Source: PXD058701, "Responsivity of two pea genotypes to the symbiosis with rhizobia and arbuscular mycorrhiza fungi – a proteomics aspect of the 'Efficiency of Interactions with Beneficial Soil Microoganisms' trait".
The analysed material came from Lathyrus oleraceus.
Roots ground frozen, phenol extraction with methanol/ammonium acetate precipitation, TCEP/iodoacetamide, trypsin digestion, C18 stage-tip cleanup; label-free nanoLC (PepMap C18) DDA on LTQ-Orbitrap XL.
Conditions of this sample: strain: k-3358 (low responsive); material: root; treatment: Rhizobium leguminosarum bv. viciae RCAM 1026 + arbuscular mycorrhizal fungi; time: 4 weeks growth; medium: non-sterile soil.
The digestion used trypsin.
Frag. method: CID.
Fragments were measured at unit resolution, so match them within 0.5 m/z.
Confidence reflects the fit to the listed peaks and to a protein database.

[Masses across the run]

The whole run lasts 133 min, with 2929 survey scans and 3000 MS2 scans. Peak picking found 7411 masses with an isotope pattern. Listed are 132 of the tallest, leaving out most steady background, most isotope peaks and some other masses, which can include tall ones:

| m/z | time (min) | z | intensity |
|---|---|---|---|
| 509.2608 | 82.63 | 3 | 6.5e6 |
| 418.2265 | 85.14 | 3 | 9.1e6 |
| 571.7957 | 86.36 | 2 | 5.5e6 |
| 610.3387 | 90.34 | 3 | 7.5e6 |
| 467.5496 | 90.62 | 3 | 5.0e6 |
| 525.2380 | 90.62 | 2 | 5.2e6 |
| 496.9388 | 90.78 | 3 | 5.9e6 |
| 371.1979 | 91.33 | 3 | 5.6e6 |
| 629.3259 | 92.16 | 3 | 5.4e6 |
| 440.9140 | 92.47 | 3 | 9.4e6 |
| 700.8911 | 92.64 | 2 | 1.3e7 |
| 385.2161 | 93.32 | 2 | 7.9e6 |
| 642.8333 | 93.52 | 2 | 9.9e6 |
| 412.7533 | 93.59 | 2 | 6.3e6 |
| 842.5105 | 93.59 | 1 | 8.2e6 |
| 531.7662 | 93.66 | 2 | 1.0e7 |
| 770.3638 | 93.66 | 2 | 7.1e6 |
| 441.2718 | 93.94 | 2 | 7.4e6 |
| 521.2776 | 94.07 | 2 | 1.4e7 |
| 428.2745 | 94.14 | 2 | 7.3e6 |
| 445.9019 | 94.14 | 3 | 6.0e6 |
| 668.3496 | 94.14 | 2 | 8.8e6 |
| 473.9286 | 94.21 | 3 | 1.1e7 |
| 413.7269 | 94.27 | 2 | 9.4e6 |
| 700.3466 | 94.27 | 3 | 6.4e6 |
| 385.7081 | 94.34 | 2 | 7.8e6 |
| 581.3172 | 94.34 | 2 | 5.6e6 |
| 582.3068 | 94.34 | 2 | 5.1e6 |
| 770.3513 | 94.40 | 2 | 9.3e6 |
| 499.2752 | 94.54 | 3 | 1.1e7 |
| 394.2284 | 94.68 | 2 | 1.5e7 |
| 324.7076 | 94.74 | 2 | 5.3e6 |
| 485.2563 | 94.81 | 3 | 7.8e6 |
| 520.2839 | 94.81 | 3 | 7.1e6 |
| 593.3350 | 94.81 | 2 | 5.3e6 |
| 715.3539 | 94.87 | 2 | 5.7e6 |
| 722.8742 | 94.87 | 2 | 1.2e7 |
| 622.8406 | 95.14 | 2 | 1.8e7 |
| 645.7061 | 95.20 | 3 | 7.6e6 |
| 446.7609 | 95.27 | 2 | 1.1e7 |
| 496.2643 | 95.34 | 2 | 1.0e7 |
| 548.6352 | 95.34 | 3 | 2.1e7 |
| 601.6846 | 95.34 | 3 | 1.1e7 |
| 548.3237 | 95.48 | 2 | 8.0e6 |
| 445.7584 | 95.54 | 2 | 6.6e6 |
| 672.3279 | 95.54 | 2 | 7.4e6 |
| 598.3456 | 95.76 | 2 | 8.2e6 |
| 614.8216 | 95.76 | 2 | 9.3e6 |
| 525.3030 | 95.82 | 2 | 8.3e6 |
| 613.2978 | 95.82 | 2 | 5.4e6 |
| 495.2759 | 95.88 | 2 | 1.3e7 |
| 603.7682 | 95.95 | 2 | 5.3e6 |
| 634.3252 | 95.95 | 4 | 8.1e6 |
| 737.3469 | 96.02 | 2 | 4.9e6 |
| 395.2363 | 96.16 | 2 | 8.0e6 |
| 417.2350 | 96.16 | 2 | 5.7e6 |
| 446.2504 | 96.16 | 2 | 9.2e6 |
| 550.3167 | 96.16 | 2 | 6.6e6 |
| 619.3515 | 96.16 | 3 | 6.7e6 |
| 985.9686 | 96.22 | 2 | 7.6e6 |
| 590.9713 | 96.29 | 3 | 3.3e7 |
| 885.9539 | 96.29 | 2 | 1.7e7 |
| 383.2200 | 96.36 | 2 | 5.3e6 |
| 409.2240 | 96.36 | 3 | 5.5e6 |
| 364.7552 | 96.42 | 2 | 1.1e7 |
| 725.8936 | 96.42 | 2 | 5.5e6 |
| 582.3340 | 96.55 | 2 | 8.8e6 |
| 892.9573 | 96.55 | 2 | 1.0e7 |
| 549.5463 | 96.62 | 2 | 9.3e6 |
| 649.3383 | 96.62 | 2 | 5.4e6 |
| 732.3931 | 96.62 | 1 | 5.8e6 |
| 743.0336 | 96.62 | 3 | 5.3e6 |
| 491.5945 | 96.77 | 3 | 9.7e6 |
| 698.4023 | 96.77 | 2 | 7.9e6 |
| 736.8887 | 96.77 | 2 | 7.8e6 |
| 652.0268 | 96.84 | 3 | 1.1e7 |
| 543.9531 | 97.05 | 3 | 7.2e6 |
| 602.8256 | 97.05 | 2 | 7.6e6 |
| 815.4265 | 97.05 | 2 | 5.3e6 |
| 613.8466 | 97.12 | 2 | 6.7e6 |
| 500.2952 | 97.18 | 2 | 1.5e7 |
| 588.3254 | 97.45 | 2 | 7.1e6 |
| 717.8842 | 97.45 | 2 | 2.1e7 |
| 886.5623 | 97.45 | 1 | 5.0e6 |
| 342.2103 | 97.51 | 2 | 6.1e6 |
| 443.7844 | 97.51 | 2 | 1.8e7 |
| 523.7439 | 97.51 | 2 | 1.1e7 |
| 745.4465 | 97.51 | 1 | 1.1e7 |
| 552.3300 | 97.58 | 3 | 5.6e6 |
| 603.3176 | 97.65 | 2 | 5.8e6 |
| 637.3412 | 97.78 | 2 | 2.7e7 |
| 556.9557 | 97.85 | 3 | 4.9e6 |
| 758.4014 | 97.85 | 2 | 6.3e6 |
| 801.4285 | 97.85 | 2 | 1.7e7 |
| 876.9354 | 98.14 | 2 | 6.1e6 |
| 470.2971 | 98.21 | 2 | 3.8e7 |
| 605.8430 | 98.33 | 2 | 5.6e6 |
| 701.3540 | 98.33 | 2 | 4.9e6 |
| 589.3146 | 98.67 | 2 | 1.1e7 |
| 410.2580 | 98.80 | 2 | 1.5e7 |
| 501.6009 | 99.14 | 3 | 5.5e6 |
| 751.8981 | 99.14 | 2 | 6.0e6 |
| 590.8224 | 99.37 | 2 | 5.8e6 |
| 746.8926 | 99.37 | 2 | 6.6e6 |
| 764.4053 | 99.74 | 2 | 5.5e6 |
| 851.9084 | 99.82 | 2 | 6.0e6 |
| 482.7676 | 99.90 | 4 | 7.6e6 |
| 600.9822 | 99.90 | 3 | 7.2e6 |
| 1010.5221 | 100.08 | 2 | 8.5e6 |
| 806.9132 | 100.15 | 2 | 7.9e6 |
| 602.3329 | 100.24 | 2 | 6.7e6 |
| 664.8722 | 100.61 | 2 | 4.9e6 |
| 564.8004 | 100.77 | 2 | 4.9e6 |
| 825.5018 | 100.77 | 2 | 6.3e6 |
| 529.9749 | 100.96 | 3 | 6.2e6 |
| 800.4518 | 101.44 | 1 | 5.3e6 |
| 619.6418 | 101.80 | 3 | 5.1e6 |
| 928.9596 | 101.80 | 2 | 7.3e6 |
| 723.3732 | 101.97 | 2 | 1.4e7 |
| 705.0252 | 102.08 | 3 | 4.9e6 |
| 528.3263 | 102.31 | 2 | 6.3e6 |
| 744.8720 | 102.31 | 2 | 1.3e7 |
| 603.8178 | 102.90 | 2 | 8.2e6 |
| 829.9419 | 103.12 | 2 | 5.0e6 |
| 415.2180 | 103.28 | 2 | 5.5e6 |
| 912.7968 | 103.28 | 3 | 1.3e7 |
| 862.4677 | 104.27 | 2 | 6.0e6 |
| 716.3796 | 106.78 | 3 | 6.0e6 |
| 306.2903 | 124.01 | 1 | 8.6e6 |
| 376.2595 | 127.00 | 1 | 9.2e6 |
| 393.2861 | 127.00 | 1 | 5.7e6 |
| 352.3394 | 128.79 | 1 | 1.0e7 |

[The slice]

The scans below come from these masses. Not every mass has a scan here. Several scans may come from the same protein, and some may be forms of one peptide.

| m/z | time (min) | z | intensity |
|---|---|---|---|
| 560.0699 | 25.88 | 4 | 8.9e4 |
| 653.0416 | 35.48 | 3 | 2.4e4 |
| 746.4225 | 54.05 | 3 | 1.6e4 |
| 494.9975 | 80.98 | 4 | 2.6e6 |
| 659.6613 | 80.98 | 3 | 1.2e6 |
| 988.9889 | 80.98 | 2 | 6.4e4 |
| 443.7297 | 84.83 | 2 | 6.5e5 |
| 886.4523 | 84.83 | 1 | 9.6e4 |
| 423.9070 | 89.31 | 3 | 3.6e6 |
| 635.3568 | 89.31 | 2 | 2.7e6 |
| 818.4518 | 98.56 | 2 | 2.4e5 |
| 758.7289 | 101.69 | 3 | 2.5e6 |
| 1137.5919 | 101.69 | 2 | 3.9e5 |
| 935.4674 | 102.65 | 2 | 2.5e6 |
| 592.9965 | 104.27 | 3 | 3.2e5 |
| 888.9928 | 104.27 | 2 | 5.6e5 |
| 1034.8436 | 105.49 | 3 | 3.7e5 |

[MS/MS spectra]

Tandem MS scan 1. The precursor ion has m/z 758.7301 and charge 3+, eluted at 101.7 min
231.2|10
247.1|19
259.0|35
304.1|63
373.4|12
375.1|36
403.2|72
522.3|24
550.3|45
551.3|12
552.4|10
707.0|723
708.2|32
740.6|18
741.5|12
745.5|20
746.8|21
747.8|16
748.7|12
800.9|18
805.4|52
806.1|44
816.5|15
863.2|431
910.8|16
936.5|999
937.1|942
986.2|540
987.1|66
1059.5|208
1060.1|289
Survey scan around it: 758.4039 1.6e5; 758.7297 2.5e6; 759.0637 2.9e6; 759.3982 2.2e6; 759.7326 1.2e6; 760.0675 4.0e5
Peaks accounted for: 745.5 is y6 | 816.5 is y7 +A | 863.2 is y15^2 | 936.5 is y16^2 +F | 986.2 is y17^2 +V | 1059.5 is y18^2 +F | 707.0 is y18^3 | 304.1 is b3 +GVF | 403.2 is b4 +V | 550.3 is b5 +F | 375.1 is a4 | 522.3 is a5
Likeliest peptide: GVFVFDDEYVSTVAPPKLYK (99%)

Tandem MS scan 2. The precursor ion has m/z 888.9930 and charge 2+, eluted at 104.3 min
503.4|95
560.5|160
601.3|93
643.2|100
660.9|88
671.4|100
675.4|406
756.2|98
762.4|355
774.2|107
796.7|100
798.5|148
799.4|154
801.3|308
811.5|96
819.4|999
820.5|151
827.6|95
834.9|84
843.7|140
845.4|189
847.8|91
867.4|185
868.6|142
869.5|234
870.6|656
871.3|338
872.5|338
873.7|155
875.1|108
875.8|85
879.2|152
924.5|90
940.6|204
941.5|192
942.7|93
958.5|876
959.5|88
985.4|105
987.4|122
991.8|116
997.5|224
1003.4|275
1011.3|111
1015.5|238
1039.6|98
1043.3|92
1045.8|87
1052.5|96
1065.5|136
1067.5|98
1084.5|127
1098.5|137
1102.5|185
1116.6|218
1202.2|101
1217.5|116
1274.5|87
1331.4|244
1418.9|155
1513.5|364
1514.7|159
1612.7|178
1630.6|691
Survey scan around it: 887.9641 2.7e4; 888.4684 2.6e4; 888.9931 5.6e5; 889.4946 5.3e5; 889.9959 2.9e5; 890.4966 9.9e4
Peaks accounted for: 503.4 is y5 | 560.5 is y6 +G | 675.4 is y7 +D | 762.4 is y8 +S | 819.4 is y9 +G | 1003.4 is y11 +LA | 1116.6 is y12 +I | 774.2 is b7 | 958.5 is b9 +LA | 1015.5 is b10 +G | 1102.5 is b11 +S | 1217.5 is b12 +D | 1274.5 is b13 +G | 1630.6 is b17 | 1098.5 is y12-18 | 643.2 is b6-18 | 756.2 is b7-18 | 869.5 is b8-18 | 940.6 is b9-18 | 997.5 is b10-18 | 1084.5 is b11-18 | 1612.7 is b17-18 | 820.5 is y9+i | 959.5 is b9+i
Likeliest peptide: VAFETIILAGSDGGSIVK (99%)

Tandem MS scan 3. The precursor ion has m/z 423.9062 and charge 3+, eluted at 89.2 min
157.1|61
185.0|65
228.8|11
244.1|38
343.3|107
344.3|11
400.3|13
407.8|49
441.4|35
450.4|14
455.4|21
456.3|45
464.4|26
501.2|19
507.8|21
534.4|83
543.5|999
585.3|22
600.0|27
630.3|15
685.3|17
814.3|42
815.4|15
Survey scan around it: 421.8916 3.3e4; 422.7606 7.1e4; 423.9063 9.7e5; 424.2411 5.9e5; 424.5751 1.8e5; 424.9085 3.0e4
Peaks accounted for: 244.1 is y2 +PK | 456.3 is y4 +IV | 585.3 is y5 +E | 507.8 is y9^2 | 543.5 is y10^2 +A | 600.0 is y11^2 +L | 185.0 is b2 +AL | 685.3 is b7 | 814.3 is b8 +E | 407.8 is b8^2 | 464.4 is b9^2 +I | 534.4 is y10-18^2 | 455.4 is b9-18^2 | 157.1 is a2 | 343.3 is y3 or b7^2 | 815.4 is b8+i
Likeliest peptide: ALAKDADEIVPK (99%)

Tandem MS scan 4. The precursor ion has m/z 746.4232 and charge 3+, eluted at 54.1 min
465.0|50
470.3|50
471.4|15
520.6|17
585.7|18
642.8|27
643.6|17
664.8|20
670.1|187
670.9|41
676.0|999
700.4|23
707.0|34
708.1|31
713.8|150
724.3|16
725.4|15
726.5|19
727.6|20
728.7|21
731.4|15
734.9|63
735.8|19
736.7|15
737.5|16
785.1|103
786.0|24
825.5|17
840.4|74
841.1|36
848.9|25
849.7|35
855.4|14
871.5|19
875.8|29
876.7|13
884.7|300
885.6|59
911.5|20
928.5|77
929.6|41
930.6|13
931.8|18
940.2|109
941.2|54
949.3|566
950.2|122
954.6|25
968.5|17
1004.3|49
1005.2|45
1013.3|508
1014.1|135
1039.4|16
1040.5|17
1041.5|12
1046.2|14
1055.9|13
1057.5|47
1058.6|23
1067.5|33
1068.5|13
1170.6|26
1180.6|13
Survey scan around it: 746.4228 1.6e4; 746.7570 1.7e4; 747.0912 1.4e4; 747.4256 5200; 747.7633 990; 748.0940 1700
Peaks accounted for: 700.4 is y7 | 928.5 is y10 +GNG | 1057.5 is y11 +E | 1170.6 is y12 +I | 707.0 is y14^2 +EI | 785.1 is y16^2 +GV | 848.9 is y17^2 +Q | 884.7 is y18^2 +A | 949.3 is y19^2 +E | 1013.3 is y20^2 +K | 676.0 is y20^3 | 713.8 is y21^3 +I | 470.3 is b4 | 954.6 is b9 | 1067.5 is b10 +I | 911.5 is y10-17 | 940.2 is y19-18^2 | 670.1 is y20-18^3 or y20-17^3 | 471.4 is b4+i | 929.6 is y10+i | 1058.6 is y11+i | 1068.5 is b10+i
Likeliest peptide: VIKEAQGVEIIEGNGGPGTIKK (99%)

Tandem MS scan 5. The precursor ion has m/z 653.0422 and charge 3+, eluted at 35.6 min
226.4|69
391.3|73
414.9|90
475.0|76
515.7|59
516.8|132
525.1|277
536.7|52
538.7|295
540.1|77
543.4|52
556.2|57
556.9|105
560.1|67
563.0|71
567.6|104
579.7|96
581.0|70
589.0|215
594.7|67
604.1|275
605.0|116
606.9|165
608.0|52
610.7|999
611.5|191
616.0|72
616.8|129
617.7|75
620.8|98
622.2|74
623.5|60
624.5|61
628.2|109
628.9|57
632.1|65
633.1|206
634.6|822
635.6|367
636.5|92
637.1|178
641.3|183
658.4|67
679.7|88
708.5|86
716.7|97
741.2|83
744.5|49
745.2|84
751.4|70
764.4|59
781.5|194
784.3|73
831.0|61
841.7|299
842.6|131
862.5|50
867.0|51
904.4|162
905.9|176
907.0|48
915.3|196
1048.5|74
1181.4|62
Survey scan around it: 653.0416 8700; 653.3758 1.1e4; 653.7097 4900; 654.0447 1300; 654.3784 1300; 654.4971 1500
Peaks accounted for: no assignments
Likeliest peptide: no peptide assigned

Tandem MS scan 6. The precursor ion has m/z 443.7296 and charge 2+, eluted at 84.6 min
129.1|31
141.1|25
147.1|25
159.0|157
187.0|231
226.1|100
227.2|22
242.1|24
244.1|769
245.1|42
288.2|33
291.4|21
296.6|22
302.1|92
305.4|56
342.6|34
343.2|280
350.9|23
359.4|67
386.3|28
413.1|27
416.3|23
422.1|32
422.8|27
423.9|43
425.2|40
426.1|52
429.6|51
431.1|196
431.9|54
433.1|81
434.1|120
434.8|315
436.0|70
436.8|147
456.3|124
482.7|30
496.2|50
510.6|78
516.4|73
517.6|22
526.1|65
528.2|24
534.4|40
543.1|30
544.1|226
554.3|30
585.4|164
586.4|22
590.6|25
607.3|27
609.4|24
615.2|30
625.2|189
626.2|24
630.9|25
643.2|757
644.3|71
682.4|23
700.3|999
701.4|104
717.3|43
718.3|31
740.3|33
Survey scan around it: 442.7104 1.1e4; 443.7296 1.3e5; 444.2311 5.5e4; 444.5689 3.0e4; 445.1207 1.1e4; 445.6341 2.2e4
Against scan 3, the neutral mass is about 383.25 Da lighter. The peaks in common include scan 3's y2, y4 and y5. Shifted by that mass: that scan's b7 to 302.1 (b3 here), b8 to 431.1 (b4 here).
Peaks accounted for: 147.1 is y1 +K | 244.1 is y2 +P | 343.2 is y3 +V | 456.3 is y4 +I | 585.4 is y5 +E | 700.3 is y6 +D | 187.0 is b2 +DA | 302.1 is b3 +D | 431.1 is b4 +E | 544.1 is b5 +I | 643.2 is b6 +V | 740.3 is b7 +P | 129.1 is y1-18 | 226.1 is y2-18 | 682.4 is y6-18 | 413.1 is b4-18 | 526.1 is b5-18 | 625.2 is b6-18 | 159.0 is a2 | 434.8 is parent-18^2 | 431.9 is b4+i | 586.4 is y5+i | 626.2 is b6-18+i | 644.3 is b6+i | 701.4 is y6+i
Likeliest peptide: DADEIVPK (99%)

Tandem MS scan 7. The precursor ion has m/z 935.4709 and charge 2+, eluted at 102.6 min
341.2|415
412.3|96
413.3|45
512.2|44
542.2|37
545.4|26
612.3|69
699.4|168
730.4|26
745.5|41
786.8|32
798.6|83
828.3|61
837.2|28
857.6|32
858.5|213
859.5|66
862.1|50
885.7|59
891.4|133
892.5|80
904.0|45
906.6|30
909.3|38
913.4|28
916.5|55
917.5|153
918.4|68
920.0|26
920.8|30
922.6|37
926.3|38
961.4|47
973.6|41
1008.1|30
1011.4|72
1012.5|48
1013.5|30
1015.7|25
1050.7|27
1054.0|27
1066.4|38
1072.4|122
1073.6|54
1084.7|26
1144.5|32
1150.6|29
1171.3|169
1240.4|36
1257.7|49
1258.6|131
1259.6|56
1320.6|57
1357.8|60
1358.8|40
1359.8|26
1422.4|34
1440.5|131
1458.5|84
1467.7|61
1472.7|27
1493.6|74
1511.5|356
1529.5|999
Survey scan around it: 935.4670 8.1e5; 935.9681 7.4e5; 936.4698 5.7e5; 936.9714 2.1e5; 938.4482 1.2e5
Relative to scan 1, the neutral mass is about 404.24 Da lighter. Moved by the same mass, divided by the ion's charge: that scan's y6 to 341.2 (y3 here), y7 to 412.3 (y4 here), y18^2 to 857.6 (y15^2 here).
Peaks accounted for: 341.2 is y3 +PPK | 412.3 is y4 +A | 612.3 is y6 +TV | 699.4 is y7 +S | 798.6 is y8 +V | 1320.6 is y12 | 1467.7 is y13 +F | 857.6 is y15^2 +FV | 909.3 is b8 | 1072.4 is b9 +Y | 1171.3 is b10 +V | 1258.6 is b11 +S | 891.4 is b8-18 | 892.5 is b8-18+i | 1259.6 is b11+i
Likeliest peptide: GVFVFDDEYVSTVAPPK (99%)

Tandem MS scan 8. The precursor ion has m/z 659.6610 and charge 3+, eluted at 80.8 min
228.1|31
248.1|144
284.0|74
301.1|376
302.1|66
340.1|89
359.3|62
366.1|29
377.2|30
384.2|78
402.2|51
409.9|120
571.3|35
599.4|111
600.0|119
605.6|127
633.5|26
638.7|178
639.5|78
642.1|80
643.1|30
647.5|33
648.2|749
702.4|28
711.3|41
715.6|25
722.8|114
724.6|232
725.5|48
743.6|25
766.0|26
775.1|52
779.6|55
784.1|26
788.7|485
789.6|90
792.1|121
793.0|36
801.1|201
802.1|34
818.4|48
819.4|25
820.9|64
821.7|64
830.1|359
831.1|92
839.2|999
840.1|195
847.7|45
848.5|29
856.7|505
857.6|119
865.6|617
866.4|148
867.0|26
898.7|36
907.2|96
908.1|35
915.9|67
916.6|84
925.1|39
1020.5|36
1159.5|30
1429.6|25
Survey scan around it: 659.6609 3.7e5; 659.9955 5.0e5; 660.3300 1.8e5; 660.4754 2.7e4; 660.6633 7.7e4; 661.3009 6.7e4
Peaks accounted for: 248.1 is y2 +TK | 377.2 is y3 +E | 648.2 is y5 +RD | 818.4 is y7 +AV | 409.9 is y7^2 | 1020.5 is y9 +SD | 638.7 is y12^2 +AAL | 724.6 is y14^2 +GD | 788.7 is y15^2 +K | 839.2 is y16^2 +T | 301.1 is b2 +YH | 402.2 is b3 +T | 702.4 is b6 +KGD | 1159.5 is b11 | 743.6 is b14^2 +AVR | 801.1 is b15^2 +D | 865.6 is b16^2 +E | 915.9 is b17^2 +T | 359.3 is y3-18 | 830.1 is y16-18^2 | 384.2 is b3-18 | 792.1 is b15-18^2 | 856.7 is b16-18^2 | 907.2 is b17-18^2 or y17^2 | 819.4 is y7+i
Likeliest peptide: YHTKGDAALSDAVRDETK (99%)

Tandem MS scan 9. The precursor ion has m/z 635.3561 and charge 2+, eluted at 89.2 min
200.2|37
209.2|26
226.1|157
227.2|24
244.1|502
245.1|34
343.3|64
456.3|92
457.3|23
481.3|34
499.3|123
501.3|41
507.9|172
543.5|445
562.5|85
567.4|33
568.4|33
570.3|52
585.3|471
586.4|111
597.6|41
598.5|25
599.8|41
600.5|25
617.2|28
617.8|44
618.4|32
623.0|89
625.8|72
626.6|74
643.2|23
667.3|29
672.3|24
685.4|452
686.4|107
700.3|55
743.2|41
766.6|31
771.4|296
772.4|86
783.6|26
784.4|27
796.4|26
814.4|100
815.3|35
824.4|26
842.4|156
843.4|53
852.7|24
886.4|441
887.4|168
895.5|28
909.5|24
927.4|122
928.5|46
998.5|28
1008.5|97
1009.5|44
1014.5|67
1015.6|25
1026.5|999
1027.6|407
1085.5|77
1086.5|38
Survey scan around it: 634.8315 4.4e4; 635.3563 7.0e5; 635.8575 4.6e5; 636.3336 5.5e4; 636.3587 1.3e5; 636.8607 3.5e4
Same neutral mass as scan 3, at another charge and at about the same time. The peaks in common include scan 3's b7, b8, y2, y4, y5, y9^2, y10^2 and y11^2.
Peaks accounted for: 244.1 is y2 +PK | 343.3 is y3 +V | 456.3 is y4 +I | 585.3 is y5 +E | 700.3 is y6 +D | 771.4 is y7 +A | 886.4 is y8 +D | 1014.5 is y9 +K | 507.9 is y9^2 | 1085.5 is y10 +A | 543.5 is y10^2 | 599.8 is y11^2 +L | 499.3 is b5 | 570.3 is b6 +A | 685.4 is b7 +D | 814.4 is b8 +E | 927.4 is b9 +I | 1026.5 is b10 +V | 562.5 is b11^2 +P | 226.1 is y2-18 | 567.4 is y5-18 | 481.3 is b5-18 | 667.3 is b7-18 | 796.4 is b8-18 | 909.5 is b9-18 | 1008.5 is b10-18 | 998.5 is a10 | 457.3 is y4+i | 586.4 is y5+i | 686.4 is b7+i | 772.4 is y7+i | 815.3 is b8+i | 887.4 is y8+i | 928.5 is b9+i | 1015.6 is y9+i | 1027.6 is b10+i | 1086.5 is y10+i
Likeliest peptide: ALAKDADEIVPK (99%)

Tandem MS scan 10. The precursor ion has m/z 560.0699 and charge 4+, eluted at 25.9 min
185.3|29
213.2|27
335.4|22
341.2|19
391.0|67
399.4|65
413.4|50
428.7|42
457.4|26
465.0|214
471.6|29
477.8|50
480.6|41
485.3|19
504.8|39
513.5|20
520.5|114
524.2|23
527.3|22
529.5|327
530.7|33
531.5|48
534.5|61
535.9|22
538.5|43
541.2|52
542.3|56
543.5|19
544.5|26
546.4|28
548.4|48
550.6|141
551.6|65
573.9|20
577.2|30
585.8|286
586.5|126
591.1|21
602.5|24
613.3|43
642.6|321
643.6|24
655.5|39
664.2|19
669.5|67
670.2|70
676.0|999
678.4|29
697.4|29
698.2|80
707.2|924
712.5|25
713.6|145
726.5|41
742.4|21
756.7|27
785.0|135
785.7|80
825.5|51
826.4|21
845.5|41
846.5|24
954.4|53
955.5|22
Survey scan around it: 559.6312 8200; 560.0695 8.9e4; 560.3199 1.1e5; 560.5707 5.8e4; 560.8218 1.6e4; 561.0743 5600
The same neutral mass as scan 4, at another charge, but 28 min earlier. The peaks in common include that scan's b9, y14^2, y16^2, y20^3 and y21^3.
Peaks accounted for: 546.4 is y5 | 465.0 is y10^2 | 529.5 is y11^2 +E | 585.8 is y12^2 +I | 642.6 is y13^2 +I | 707.2 is y14^2 +E | 785.0 is y16^2 +GV | 676.0 is y20^3 | 713.6 is y21^3 +I | 213.2 is b2 +VI | 341.2 is b3 +K | 541.2 is b5 +EA | 669.5 is b6 +Q | 726.5 is b7 +G | 825.5 is b8 +V | 954.4 is b9 +E | 655.5 is b12^2 +IIE | 520.5 is y11-18^2 | 826.4 is b8+i | 955.5 is b9+i
Likeliest peptide: VIKEAQGVEIIEGNGGPGTIKK (99%)

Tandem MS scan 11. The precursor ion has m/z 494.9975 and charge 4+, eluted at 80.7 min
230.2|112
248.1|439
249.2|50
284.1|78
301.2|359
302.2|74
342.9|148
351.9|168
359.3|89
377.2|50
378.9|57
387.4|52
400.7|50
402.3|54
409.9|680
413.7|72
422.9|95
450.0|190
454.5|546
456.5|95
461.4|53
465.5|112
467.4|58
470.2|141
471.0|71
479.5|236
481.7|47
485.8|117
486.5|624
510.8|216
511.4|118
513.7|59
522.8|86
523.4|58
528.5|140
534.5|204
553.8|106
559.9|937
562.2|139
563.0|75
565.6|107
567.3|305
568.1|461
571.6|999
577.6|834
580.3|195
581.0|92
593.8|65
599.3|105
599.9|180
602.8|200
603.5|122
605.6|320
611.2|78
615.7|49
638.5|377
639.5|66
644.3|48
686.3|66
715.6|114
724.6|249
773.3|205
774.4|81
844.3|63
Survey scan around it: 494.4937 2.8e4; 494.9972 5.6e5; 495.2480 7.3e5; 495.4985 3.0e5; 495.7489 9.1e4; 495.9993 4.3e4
Same neutral mass as scan 8, at another charge and at about the same time. The peaks in common include that scan's b2, b3, y2, y3, y7^2, y12^2 and y14^2.
Peaks accounted for: 248.1 is y2 +TK | 377.2 is y3 +E | 409.9 is y7^2 | 467.4 is y8^2 +D | 510.8 is y9^2 +S | 567.3 is y10^2 +L | 602.8 is y11^2 +A | 638.5 is y12^2 +A | 724.6 is y14^2 +GD | 559.9 is y16^3 +TK | 605.6 is y17^3 +H | 301.2 is b2 +YH | 402.3 is b3 +T | 351.9 is b6^2 +KGD | 773.3 is b7 +A | 844.3 is b8 +A | 422.9 is b8^2 | 479.5 is b9^2 +L | 522.8 is b10^2 +S | 580.3 is b11^2 +D | 615.7 is b12^2 +A | 534.5 is b15^3 +VRD | 577.6 is b16^3 +E | 230.2 is y2-18 | 359.3 is y3-18 | 470.2 is b9-18^2 | 774.4 is b7+i
Likeliest peptide: YHTKGDAALSDAVRDETK (99%)

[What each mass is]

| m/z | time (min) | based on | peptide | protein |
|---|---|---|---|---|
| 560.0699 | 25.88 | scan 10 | VIKEAQGVEIIEGNGGPGTIKK | ABA-responsive protein ABR17 (Q06931) |
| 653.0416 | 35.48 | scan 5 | unknown | - |
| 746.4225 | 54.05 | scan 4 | VIKEAQGVEIIEGNGGPGTIKK | ABA-responsive protein ABR17 (Q06931) |
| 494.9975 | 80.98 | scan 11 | YHTKGDAALSDAVRDETK | ABA-responsive protein ABR17 (Q06931) |
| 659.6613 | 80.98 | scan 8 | YHTKGDAALSDAVRDETK | ABA-responsive protein ABR17 (Q06931) |
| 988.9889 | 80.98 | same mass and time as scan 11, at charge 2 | YHTKGDAALSDAVRDETK | ABA-responsive protein ABR17 (Q06931) |
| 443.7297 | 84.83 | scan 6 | DADEIVPK | ABA-responsive protein ABR17 (Q06931) |
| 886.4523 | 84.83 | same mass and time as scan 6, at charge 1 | DADEIVPK | ABA-responsive protein ABR17 (Q06931) |
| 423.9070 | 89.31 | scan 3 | ALAKDADEIVPK | ABA-responsive protein ABR17 (Q06931) |
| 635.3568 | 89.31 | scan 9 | ALAKDADEIVPK | ABA-responsive protein ABR17 (Q06931) |
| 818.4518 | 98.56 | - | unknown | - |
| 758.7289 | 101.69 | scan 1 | GVFVFDDEYVSTVAPPKLYK | ABA-responsive protein ABR17 (Q06931) |
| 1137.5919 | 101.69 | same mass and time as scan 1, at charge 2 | GVFVFDDEYVSTVAPPKLYK | ABA-responsive protein ABR17 (Q06931) |
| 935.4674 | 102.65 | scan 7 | GVFVFDDEYVSTVAPPK | ABA-responsive protein ABR17 (Q06931) |
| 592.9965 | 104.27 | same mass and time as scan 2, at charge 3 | VAFETIILAGSDGGSIVK | ABA-responsive protein ABR17 (Q06931) |
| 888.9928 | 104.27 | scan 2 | VAFETIILAGSDGGSIVK | ABA-responsive protein ABR17 (Q06931) |
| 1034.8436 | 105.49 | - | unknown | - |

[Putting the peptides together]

- Scans 1, 2, 3, 4, 6, 7, 8, 9, 10 and 11: 7 peptides of ABA-responsive protein ABR17 (Q06931). These scans cover residues 2-55, 98-115 and 120-137 of its 157 residues.